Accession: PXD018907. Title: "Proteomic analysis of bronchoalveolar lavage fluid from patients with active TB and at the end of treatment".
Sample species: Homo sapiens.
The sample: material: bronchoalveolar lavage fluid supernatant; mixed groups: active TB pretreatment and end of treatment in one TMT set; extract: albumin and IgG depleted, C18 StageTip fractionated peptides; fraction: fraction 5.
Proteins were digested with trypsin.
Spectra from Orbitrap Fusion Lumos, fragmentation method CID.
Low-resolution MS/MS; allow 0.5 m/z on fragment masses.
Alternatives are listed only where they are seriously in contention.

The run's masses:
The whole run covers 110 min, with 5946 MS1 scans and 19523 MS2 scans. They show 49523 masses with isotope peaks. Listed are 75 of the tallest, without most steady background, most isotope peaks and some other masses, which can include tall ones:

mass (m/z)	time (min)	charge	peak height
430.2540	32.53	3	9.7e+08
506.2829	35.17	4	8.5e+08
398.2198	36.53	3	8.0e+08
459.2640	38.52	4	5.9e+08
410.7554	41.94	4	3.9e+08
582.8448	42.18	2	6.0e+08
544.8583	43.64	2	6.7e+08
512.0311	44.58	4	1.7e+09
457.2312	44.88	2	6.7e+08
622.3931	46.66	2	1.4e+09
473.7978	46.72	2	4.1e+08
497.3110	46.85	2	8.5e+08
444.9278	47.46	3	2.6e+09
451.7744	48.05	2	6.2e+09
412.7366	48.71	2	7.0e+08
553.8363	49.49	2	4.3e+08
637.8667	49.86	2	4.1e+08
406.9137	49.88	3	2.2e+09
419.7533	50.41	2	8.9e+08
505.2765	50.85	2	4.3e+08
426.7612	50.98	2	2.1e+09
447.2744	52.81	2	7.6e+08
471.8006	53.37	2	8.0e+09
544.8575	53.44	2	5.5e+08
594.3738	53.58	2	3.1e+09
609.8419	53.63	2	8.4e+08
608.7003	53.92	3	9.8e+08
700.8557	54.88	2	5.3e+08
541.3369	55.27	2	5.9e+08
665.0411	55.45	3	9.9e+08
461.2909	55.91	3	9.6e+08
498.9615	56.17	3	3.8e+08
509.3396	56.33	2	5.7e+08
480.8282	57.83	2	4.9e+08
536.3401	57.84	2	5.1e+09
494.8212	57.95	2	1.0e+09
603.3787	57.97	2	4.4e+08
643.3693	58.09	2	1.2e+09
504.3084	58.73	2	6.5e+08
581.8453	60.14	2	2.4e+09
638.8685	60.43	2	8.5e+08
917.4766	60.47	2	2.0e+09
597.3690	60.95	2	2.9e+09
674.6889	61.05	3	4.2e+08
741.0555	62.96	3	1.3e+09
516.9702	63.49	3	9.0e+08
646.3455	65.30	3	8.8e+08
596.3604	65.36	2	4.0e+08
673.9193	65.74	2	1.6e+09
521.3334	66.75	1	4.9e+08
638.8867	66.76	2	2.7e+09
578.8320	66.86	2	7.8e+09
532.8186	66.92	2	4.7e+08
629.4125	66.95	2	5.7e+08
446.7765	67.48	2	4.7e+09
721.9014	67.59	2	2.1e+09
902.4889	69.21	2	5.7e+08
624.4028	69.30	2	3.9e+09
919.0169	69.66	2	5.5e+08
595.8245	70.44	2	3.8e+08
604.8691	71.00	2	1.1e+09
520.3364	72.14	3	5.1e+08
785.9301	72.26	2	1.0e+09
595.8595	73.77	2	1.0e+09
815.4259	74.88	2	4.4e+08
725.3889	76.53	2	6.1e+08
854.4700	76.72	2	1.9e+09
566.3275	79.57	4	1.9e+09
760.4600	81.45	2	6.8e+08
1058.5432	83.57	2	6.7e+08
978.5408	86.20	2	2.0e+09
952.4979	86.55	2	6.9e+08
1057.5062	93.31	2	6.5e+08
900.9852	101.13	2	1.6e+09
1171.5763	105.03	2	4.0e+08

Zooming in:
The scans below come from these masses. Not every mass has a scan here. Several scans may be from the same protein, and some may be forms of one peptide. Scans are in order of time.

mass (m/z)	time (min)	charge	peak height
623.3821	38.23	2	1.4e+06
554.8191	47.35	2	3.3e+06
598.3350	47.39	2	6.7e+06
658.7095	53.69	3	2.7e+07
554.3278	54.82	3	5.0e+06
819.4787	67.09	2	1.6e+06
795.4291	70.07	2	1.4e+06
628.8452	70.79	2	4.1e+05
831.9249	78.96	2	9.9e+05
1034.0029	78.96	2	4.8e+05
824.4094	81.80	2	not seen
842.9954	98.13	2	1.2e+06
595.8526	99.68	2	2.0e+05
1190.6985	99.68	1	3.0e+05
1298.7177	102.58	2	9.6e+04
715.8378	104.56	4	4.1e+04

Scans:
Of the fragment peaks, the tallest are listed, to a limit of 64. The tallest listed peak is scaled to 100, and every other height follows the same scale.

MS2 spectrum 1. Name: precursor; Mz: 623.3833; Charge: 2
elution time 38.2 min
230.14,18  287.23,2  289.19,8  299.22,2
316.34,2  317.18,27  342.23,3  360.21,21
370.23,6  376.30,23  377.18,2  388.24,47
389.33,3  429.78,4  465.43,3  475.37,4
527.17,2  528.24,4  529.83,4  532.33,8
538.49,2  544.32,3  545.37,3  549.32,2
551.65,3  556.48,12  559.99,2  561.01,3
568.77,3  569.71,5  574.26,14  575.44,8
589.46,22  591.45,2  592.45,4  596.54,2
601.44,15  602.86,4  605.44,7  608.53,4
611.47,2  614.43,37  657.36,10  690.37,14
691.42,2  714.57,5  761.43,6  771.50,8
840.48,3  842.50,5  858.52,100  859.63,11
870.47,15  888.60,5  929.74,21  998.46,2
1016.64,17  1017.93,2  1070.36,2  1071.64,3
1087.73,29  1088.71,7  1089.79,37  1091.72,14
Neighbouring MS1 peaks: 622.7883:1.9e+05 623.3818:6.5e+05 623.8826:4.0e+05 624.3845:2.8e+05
Marked peaks:
- a1, 289.19
- b1, 317.18
- a2, 360.21
- b2-H2O, 370.23
- y1, 376.30
- y1 13C, 377.18
- b2, 388.24
- b2 13C, 389.33
- y7^2+, 429.78
- y8^2+, 465.43
- y2, 475.37
- y3, 532.33
- y4, 589.46
- precursor-H2O^2+, 614.43
- b5, 657.36
- y5, 690.37
- y5 13C, 691.42
- y6, 761.43
- b7, 771.50
- y7-H2O, 840.48
- a8, 842.50
- y7, 858.52
- y7 13C, 859.63
- b8, 870.47
- y8, 929.74
Peptide candidates:
1) [TMT6plex]-SAPATGGVK[TMT6plex]: very strong
Source protein: Histone H3.1 (H3C1, P68431) (or a close relative)

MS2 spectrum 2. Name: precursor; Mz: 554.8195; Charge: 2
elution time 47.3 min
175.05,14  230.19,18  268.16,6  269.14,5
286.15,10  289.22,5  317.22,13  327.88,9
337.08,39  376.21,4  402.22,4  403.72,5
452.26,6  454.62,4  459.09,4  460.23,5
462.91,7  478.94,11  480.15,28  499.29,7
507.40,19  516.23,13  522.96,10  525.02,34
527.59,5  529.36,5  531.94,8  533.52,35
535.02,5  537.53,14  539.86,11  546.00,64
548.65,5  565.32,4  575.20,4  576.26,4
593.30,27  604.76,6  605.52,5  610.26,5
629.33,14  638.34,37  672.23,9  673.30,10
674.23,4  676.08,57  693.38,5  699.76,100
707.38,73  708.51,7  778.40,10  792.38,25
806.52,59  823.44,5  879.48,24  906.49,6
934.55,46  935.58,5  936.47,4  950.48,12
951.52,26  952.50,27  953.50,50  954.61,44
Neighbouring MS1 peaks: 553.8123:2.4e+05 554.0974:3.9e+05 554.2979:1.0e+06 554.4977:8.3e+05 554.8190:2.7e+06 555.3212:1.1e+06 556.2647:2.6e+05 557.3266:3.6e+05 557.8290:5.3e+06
Marked peaks:
- y1, 175.05
- y2-NH3, 286.15
- a1, 289.22
- b1, 317.22
- y3, 402.22
- a2, 452.26
- b2, 480.15
- y4-NH3, 499.29
- y4, 516.23
- precursor-H2O^2+, 546.00
- a3, 565.32
- b3-H2O, 575.20
- b3, 593.30
- y5, 629.33
- b4, 707.38
- b4 13C, 708.51
- a5, 778.40
- y6, 792.38
- b5, 806.52
- a6, 906.49
- b6, 934.55
- b6 13C, 935.58
Peptide candidates:
1) [TMT6plex]-SYLNVQR: very strong
Source protein: Alpha-1-acid glycoprotein 2 (ORM2, P19652)

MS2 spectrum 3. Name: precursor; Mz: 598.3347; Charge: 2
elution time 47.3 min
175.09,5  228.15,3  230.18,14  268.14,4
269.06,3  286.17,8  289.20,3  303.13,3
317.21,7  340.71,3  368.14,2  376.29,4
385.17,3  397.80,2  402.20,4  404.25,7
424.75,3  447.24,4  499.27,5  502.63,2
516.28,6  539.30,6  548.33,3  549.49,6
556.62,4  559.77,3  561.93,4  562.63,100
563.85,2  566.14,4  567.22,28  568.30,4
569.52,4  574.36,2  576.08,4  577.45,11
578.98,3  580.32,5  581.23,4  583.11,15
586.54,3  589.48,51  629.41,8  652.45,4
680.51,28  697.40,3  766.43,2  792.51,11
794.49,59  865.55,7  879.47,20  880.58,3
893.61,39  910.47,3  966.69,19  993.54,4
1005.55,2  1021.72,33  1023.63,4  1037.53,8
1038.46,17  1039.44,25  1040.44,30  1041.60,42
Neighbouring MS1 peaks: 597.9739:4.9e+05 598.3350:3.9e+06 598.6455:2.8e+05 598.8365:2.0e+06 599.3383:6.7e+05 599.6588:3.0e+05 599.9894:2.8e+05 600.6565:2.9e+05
Relative to scan 2, the neutral mass is about 87.03 Da heavier. Recurring here: scan 2's b1, y1, y3, y4, y5 and y6. Moved by the same mass: that scan's b2 to 567.22 (b3 here), b3 to 680.51 (b4 here), b4 to 794.49 (b5 here), b5 to 893.61 (b6 here), b6 to 1021.72 (b7 here).
Marked peaks:
- y1, 175.09
- y2-NH3, 286.17
- a1, 289.20
- y2, 303.13
- b1, 317.21
- a2, 376.29
- y3-NH3, 385.17
- y3, 402.20
- b2, 404.25
- y4-NH3, 499.27
- y4, 516.28
- a3, 539.30
- b3, 567.22
- b3 13C, 568.30
- precursor-H2O^2+, 589.48
- y5, 629.41
- a4, 652.45
- b4, 680.51
- a5, 766.43
- y6, 792.51
- b5, 794.49
- a6, 865.55
- y7, 879.47
- y7 13C, 880.58
- b6, 893.61
- b7, 1021.72
Peptide candidates:
1) [TMT6plex]-SSYLNVQR: very strong
Source protein: Alpha-1-acid glycoprotein 2 (ORM2, P19652)

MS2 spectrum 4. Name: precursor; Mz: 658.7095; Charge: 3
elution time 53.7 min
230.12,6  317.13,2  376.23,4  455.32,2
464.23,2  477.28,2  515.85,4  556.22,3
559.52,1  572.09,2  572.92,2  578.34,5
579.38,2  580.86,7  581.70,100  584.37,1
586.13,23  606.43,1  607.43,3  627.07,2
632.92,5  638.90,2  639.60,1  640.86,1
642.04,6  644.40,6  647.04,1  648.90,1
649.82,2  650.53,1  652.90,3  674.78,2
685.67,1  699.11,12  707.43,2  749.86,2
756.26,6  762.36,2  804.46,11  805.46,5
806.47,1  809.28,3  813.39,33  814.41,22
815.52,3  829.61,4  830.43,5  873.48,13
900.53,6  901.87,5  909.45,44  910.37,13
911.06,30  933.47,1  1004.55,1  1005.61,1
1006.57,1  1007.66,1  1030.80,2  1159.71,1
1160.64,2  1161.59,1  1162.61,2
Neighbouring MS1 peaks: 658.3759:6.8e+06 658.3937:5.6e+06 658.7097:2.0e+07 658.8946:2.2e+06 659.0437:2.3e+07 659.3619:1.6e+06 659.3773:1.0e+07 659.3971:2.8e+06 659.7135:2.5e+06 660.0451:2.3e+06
Marked peaks:
- y1, 376.23
- y3, 578.34
- y3 13C, 579.38
- y6^2+, 581.70
- b6^2+, 586.13
- y7^2+, 638.90
- precursor-H2O^3+, 652.90
- b8^2+, 699.11
- y9^2+, 756.26
- y5, 804.46
- y5 13C, 805.46
- b5, 813.39
- b5 13C, 814.41
- y10^2+, 829.61
Peptide candidates:
1) [TMT6plex]-SFYADK[TMT6plex]PETTK[TMT6plex]: very strong
Source protein: Alpha-1-acid glycoprotein 2 (ORM2, P19652)

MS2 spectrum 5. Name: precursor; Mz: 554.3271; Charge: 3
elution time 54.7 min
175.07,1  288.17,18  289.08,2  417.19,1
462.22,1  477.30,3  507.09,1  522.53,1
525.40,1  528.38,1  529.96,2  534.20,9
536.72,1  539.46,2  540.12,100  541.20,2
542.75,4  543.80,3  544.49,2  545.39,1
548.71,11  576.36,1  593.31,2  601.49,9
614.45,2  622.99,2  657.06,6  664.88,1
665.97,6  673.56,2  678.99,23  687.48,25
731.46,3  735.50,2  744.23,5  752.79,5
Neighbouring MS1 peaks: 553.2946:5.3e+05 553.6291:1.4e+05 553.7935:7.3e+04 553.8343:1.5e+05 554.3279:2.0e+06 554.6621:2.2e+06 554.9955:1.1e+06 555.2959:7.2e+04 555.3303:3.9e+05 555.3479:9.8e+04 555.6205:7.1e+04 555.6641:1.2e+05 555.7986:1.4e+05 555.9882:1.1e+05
Marked peaks: no ion series assigned
Peptide candidates: not identified

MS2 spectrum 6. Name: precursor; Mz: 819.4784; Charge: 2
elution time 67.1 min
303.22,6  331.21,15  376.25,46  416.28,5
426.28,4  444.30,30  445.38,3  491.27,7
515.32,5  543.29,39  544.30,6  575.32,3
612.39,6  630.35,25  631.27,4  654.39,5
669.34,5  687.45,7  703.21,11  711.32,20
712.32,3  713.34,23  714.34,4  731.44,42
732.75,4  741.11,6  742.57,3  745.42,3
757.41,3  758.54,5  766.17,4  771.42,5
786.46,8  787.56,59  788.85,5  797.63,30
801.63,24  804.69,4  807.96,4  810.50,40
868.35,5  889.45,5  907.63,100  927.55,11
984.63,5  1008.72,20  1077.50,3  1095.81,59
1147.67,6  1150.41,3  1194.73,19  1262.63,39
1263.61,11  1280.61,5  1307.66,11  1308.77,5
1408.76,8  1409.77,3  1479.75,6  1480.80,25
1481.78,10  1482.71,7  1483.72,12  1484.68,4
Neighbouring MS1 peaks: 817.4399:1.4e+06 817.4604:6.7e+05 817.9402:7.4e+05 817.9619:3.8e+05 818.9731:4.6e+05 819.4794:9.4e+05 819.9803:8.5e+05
Marked peaks:
- a1, 303.22
- b1, 331.21
- y1, 376.25
- a2, 416.28
- b2-H2O, 426.28
- b2, 444.30
- b2 13C, 445.38
- y2, 491.27
- a3, 515.32
- b3, 543.29
- b3 13C, 544.30
- b4-H2O, 612.39
- b4, 630.35
- b4 13C, 631.27
- y3, 654.39
- y4, 711.32
- y4 13C, 712.32
- b5-H2O, 713.34
- b5-H2O 13C, 714.34
- b5, 731.44
- y6-H2O, 889.45
- y6, 907.63
- b7, 927.55
- b8, 984.63
- y7, 1008.72
- y8-H2O, 1077.50
- y8, 1095.81
- b9, 1147.67
- y9, 1194.73
- b10, 1262.63
- b10 13C, 1263.61
- y10, 1307.66
- y10 13C, 1308.77
Peptide candidates:
1) [TMT6plex]-TLVSTPVGYDK[TMT6plex]: very strong
Source protein: Beta-microseminoprotein (MSMB, P08118)

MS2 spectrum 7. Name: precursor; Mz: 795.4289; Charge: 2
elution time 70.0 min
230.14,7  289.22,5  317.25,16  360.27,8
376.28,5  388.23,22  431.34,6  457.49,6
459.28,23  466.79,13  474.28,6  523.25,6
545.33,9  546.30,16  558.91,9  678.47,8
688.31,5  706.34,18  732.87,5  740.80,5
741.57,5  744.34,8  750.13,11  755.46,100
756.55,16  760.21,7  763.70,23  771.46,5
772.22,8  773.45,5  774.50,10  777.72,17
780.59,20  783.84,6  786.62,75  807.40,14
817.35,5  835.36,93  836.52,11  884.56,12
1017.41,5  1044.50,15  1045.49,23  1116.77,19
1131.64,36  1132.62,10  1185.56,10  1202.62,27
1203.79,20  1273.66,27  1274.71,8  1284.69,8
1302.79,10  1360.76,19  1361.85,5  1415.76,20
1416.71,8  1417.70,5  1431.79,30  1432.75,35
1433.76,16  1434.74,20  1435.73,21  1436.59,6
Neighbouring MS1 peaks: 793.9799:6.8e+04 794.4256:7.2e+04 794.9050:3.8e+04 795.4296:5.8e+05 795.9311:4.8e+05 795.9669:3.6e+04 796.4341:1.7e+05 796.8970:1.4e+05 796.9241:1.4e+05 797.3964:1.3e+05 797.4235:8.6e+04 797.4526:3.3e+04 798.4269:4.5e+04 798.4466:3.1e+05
Marked peaks:
- a1, 289.22
- b1, 317.25
- a2, 360.27
- b2, 388.23
- a3, 431.34
- b3, 459.28
- y4, 474.28
- y5, 545.33
- b4, 546.30
- a5, 678.47
- b5-H2O, 688.31
- b5, 706.34
- y7, 755.46
- y7 13C, 756.55
- precursor-H2O^2+, 786.62
- a6, 807.40
- b6-H2O, 817.35
- b6, 835.36
- b6 13C, 836.52
- y8, 884.56
- y9, 1044.50
- b8, 1045.49
- y10, 1131.64
- y10 13C, 1132.62
- b10-H2O or y11-NH3, 1185.56
- y11, 1202.62
- y11 13C, 1203.79
- y12, 1273.66
- y12 13C, 1274.71
- b11-H2O, 1284.69
- b11, 1302.79
- b12, 1415.76
- b12 13C, 1416.71
Peptide candidates:
1) [TMT6plex]-SAASC[Carbamidomethyl]EPLASVLR: very strong
Source protein: Ribonuclease inhibitor (RNH1, P13489)

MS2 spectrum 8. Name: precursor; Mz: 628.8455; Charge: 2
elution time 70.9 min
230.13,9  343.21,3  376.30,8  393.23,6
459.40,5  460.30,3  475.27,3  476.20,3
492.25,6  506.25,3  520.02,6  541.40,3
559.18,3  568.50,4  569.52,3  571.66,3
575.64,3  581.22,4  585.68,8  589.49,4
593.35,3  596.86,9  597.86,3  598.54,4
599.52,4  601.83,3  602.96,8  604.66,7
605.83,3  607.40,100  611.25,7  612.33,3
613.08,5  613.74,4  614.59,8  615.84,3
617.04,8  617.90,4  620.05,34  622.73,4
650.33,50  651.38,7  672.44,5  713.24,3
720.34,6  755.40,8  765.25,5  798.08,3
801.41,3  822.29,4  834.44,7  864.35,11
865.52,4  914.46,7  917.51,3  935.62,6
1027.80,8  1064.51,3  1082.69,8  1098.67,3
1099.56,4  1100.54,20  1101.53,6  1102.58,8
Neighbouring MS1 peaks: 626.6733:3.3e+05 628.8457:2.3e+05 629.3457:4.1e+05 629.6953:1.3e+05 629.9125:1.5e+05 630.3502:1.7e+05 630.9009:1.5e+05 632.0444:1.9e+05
Marked peaks:
- b1, 393.23
- b2, 492.25
- b3, 607.40
- precursor-H2O^2+, 620.05
- y5, 650.33
- y5 13C, 651.38
- b4, 720.34
- y6, 765.25
- b5, 834.44
- y7, 864.35
- y7 13C, 865.52
- b6-H2O, 917.51
- b6, 935.62
- b7-H2O, 1064.51
- b7, 1082.69
Peptide candidates:
1) [TMT6plex]-YVDINTFR: very strong
Source protein: Macrophage metalloelastase (MMP12, P39900)

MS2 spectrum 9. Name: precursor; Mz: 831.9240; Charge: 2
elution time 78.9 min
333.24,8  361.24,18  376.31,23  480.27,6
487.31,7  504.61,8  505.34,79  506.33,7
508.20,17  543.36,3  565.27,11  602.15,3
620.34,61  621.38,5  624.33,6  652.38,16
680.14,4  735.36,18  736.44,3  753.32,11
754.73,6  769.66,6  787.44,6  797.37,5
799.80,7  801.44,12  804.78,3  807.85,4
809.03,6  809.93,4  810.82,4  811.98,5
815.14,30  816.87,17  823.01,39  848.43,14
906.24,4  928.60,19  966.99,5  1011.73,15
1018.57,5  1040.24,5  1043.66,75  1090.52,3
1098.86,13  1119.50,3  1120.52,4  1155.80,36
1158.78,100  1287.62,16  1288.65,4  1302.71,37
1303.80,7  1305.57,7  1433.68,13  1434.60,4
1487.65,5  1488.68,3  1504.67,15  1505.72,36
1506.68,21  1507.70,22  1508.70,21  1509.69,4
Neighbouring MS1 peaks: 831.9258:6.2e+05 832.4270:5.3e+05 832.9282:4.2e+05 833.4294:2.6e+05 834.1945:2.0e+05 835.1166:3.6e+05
Marked peaks:
- a1, 333.24
- b1, 361.24
- y1, 376.31
- a2, 480.27
- y2-H2O, 487.31
- y2, 505.34
- b2, 508.20
- b3, 565.27
- y3, 620.34
- y3 13C, 621.38
- a4, 624.33
- b4, 652.38
- y4, 735.36
- y4 13C, 736.44
- a5, 787.44
- b5-H2O, 797.37
- b5, 815.14
- precursor-H2O^2+, 823.01
- y5, 848.43
- b6, 928.60
- y6, 1011.73
- b7, 1043.66
- y7, 1098.86
- y8, 1155.80
- b8, 1158.78
- b9, 1287.62
- b9 13C, 1288.65
- y9, 1302.71
- y9 13C, 1303.80
Peptide candidates:
1) [TMT6plex]-MFGSYLDDEK[TMT6plex]: very strong
Source protein: Alpha-1-acid glycoprotein 2 (ORM2, P19652)

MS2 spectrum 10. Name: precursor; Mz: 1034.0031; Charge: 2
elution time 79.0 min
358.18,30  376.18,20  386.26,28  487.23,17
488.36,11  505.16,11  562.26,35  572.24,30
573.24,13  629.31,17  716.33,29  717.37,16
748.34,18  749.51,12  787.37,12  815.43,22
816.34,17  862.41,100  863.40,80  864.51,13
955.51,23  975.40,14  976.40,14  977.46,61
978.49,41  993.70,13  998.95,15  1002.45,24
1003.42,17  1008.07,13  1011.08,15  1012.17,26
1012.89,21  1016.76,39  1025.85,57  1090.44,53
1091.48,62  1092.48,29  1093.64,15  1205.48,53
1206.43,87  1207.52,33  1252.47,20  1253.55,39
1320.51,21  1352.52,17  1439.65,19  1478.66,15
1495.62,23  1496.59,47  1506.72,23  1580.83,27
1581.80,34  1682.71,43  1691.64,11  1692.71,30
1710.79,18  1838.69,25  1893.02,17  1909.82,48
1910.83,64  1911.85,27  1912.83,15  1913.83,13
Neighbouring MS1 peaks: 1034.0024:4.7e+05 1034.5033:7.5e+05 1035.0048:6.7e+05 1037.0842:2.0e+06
Marked peaks:
- a2, 358.18
- y1, 376.18
- b2, 386.26
- y2-H2O, 487.23
- y2, 505.16
- y3, 562.26
- b3, 572.24
- b3 13C, 573.24
- b4, 629.31
- b5, 716.33
- b5 13C, 717.37
- y4, 748.34
- a6, 787.37
- b6, 815.43
- y5, 862.41
- b7, 975.40
- y6, 977.46
- y6 13C, 978.49
- precursor-NH3^2+, 1025.85
- b8, 1090.44
- y7, 1092.48
- y7 13C, 1093.64
- b9, 1205.48
- y8, 1252.47
- y11-NH3, 1478.66
- y11, 1495.62
- b13, 1691.64
Peptide candidates:
1) [TMT6plex]-GVWGSVC[Carbamidomethyl]DDNWGEK[TMT6plex]: very strong
Source protein: CD5 antigen-like (CD5L, O43866)

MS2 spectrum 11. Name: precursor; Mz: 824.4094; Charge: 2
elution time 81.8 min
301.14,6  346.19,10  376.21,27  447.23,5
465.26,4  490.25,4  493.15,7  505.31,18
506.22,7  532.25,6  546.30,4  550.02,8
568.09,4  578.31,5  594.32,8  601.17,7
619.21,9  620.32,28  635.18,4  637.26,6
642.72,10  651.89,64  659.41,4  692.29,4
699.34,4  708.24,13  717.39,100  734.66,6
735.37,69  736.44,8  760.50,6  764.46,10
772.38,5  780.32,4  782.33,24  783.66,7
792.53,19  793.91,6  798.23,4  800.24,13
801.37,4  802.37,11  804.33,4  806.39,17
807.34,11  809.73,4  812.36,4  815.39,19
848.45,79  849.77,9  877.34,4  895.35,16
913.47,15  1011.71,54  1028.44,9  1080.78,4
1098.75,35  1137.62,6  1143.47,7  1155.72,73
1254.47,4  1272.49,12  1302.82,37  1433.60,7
Compared with scan 9, the neutral mass is about 15.03 Da lighter. Recurring here: scan 9's y2, y3, y4, y5, y6, y7, y8 and y9. Moved by the same mass: that scan's b1 to 346.19 (b3 here), b2 to 493.15 (b4 here), b4 to 637.26 (b6 here), b5 to 800.24 (b7 here), b6 to 913.47 (b8 here).
Marked peaks:
- b3, 346.19
- y1, 376.21
- a4, 465.26
- b4, 493.15
- y2, 505.31
- b5-H2O, 532.25
- y8^2+, 578.31
- b6-H2O, 619.21
- y3, 620.32
- b6, 637.26
- y9^2+, 651.89
- y10^2+, 717.39
- y4, 735.37
- y4 13C, 736.44
- a7, 772.38
- b7-H2O, 782.33
- b7, 800.24
- b7 13C, 801.37
- precursor-H2O^2+, 815.39
- y5, 848.45
- b8-H2O, 895.35
- b8, 913.47
- y6, 1011.71
- b9, 1028.44
- y7, 1098.75
- y8-H2O, 1137.62
- b10, 1143.47
- y8, 1155.72
- b11-H2O, 1254.47
- b11, 1272.49
- y9, 1302.82
- y10, 1433.60
Peptide candidates:
1) TLMFGSYLDDEK[TMT6plex]: very strong
Source protein: Alpha-1-acid glycoprotein 2 (ORM2, P19652)

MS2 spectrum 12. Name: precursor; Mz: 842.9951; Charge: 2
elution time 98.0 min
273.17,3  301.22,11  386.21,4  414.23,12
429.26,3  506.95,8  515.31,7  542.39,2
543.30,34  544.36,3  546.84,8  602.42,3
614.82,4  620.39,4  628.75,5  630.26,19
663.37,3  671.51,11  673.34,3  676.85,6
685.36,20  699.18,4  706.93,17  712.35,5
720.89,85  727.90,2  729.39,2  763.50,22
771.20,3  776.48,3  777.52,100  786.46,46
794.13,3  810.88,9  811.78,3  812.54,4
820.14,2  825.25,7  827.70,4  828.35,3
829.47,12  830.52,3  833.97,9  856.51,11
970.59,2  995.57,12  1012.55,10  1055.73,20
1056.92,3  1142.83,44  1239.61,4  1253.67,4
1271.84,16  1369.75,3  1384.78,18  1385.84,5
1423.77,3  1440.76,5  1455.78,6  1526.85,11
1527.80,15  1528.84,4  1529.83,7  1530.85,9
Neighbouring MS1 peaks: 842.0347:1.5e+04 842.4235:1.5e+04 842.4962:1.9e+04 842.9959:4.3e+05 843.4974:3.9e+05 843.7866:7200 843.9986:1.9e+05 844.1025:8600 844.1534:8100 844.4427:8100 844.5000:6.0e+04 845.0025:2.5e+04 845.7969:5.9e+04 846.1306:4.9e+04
Marked peaks:
- a1, 273.17
- b1, 301.22
- a2, 386.21
- b2, 414.23
- y4, 429.26
- a3, 515.31
- b3, 543.30
- b3 13C, 544.36
- a4, 602.42
- b4, 630.26
- y6, 673.34
- b10^2+, 685.36
- b11^2+, 720.89
- b12^2+, 777.52
- y7-NH3, 812.54
- y7, 829.47
- y7 13C, 830.52
- precursor-H2O^2+, 833.97
- b6, 856.51
- b7-NH3, 995.57
- b7, 1012.55
- y9, 1055.73
- y9 13C, 1056.92
- y10, 1142.83
- b9-NH3, 1239.61
- y11-H2O, 1253.67
- y11, 1271.84
- b10, 1369.75
- y12, 1384.78
- y12 13C, 1385.84
- b11-NH3, 1423.77
- b11, 1440.76
Peptide candidates:
1) [TMT6plex]-ALESPERPFLAIL: very strong
Source protein: Phosphoglycerate kinase 1 (PGK1, P00558)

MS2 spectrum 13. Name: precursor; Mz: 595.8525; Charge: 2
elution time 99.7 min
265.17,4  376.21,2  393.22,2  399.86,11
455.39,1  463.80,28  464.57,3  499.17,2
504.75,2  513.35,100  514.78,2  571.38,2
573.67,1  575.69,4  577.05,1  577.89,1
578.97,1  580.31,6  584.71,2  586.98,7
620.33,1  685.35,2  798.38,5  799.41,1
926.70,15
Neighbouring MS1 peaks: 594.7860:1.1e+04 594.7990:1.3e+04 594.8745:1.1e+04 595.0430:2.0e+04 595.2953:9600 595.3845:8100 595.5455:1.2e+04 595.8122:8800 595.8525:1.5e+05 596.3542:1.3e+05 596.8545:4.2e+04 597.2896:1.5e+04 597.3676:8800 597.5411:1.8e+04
Marked peaks:
- y2, 265.17
- y3, 393.22
- b3, 571.38
- precursor-H2O^2+, 586.98
- b4, 685.35
- b5, 798.38
- b5 13C, 799.41
- b6, 926.70
Peptide candidates:
1) [TMT6plex]-IVENIQVF: strong
Source protein: Aldo-keto reductase family 1 member B10 (AKR1B10, O60218) (or a close relative)

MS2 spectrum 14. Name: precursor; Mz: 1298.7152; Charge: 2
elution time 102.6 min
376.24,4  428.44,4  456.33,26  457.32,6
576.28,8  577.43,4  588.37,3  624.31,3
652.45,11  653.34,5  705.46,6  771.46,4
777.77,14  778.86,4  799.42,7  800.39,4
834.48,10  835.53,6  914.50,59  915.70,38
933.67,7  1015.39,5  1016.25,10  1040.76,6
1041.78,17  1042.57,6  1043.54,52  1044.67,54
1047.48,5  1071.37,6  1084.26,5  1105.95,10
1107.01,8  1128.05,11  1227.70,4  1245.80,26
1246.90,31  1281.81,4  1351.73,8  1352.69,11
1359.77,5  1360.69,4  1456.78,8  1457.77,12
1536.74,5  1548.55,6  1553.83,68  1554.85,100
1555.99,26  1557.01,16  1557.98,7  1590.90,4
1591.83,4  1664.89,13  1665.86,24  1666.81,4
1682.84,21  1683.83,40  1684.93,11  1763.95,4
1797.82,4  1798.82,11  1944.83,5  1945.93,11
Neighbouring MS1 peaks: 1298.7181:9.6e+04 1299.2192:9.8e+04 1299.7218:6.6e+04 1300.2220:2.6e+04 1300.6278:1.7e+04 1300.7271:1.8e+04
Marked peaks:
- y1, 376.24
- a2, 428.44
- b2, 456.33
- b2 13C, 457.32
- y3, 576.28
- y3 13C, 577.43
- a4, 624.31
- b4, 652.45
- b4 13C, 653.34
- y4, 705.46
- a5, 771.46
- y12^2+, 777.77
- b5, 799.42
- b5 13C, 800.39
- y5, 834.48
- y5 13C, 835.53
- b6, 914.50
- y6, 933.67
- b7, 1043.54
- y7, 1047.48
- y18^2+, 1128.05
- y9-H2O, 1227.70
- y9, 1245.80
- b10, 1351.73
- y10, 1359.77
- y10 13C, 1360.69
- y11, 1456.78
- y12-NH3, 1536.74
- y12, 1553.83
- y13-H2O, 1664.89
- y13-NH3, 1665.86
- y13-NH3 13C, 1666.81
- y13, 1682.84
- y14, 1797.82
- y15, 1944.83
Peptide candidates:
1) [TMT6plex]-ILPVFDEPPNPTNVEESLK[TMT6plex]: very strong
Source protein: Tropomodulin-3 (TMOD3, Q9NYL9)

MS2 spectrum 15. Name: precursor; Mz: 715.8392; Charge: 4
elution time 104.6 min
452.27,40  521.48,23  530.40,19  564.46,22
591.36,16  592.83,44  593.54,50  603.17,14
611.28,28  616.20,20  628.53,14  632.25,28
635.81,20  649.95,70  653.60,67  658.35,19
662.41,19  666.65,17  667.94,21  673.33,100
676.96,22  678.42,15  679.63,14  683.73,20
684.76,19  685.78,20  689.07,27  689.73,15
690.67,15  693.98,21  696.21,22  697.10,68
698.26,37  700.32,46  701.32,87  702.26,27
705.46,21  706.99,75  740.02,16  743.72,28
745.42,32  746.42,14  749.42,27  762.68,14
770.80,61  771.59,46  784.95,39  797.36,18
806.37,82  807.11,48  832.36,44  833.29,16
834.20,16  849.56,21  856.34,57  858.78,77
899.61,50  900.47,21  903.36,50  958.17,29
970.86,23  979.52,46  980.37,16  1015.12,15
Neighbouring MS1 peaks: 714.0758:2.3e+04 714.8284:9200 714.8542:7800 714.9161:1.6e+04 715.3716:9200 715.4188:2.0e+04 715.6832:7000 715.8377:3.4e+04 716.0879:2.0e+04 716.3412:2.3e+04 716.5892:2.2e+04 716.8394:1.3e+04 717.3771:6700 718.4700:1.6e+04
Marked peaks:
- y5, 632.25
- y12^2+, 685.78
- b4, 701.32
- b4 13C, 702.26
- y6, 745.42
- y6 13C, 746.42
- y14^2+, 770.80
- y15^2+, 806.37
- b5, 832.36
- b5 13C, 833.29
- y16^2+, 856.34
- y17^2+, 899.61
- b6, 903.36
- y18^2+, 979.52
- y19^2+, 1015.12
Peptide candidates:
1) [TMT6plex]-LNEDMAC[Carbamidomethyl]SVAGITSDANVLTNELR and a calcium ion in place of two protons (+37.947 Da), position not fixed by the fragments: strong
Source protein: Proteasome subunit alpha type-4 (PSMA4, P25789)

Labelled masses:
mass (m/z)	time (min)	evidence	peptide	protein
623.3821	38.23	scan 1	[TMT6plex]-SAPATGGVK[TMT6plex]	H3C1 (or a close relative)
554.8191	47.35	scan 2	[TMT6plex]-SYLNVQR	ORM2
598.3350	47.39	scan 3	[TMT6plex]-SSYLNVQR	ORM2
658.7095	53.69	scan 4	[TMT6plex]-SFYADK[TMT6plex]PETTK[TMT6plex]	ORM2
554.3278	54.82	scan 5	no label	-
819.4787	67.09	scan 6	[TMT6plex]-TLVSTPVGYDK[TMT6plex]	MSMB
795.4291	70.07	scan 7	[TMT6plex]-SAASC[Carbamidomethyl]EPLASVLR	RNH1
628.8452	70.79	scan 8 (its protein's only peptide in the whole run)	[TMT6plex]-YVDINTFR	MMP12 (rests on one peptide)
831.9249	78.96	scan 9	[TMT6plex]-MFGSYLDDEK[TMT6plex]	ORM2
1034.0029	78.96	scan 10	[TMT6plex]-GVWGSVC[Carbamidomethyl]DDNWGEK[TMT6plex]	CD5L
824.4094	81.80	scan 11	TLMFGSYLDDEK[TMT6plex]	ORM2
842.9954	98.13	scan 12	[TMT6plex]-ALESPERPFLAIL	PGK1
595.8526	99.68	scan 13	[TMT6plex]-IVENIQVF	AKR1B10 (or a close relative)
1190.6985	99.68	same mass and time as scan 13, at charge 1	[TMT6plex]-IVENIQVF	AKR1B10 (or a close relative)
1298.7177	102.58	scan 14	[TMT6plex]-ILPVFDEPPNPTNVEESLK[TMT6plex]	TMOD3
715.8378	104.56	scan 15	[TMT6plex]-LNEDMAC[Carbamidomethyl]SVAGITSDANVLTNELR, carrying a calcium ion in place of two protons (+37.947 Da) at an undetermined site	PSMA4

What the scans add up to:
- Scans 2, 3, 4, 9 and 11: 5 peptides of Alpha-1-acid glycoprotein 2 (ORM2, P19652). These scans cover residues 94-101, 127-138 and 143-153 of its 201 residues.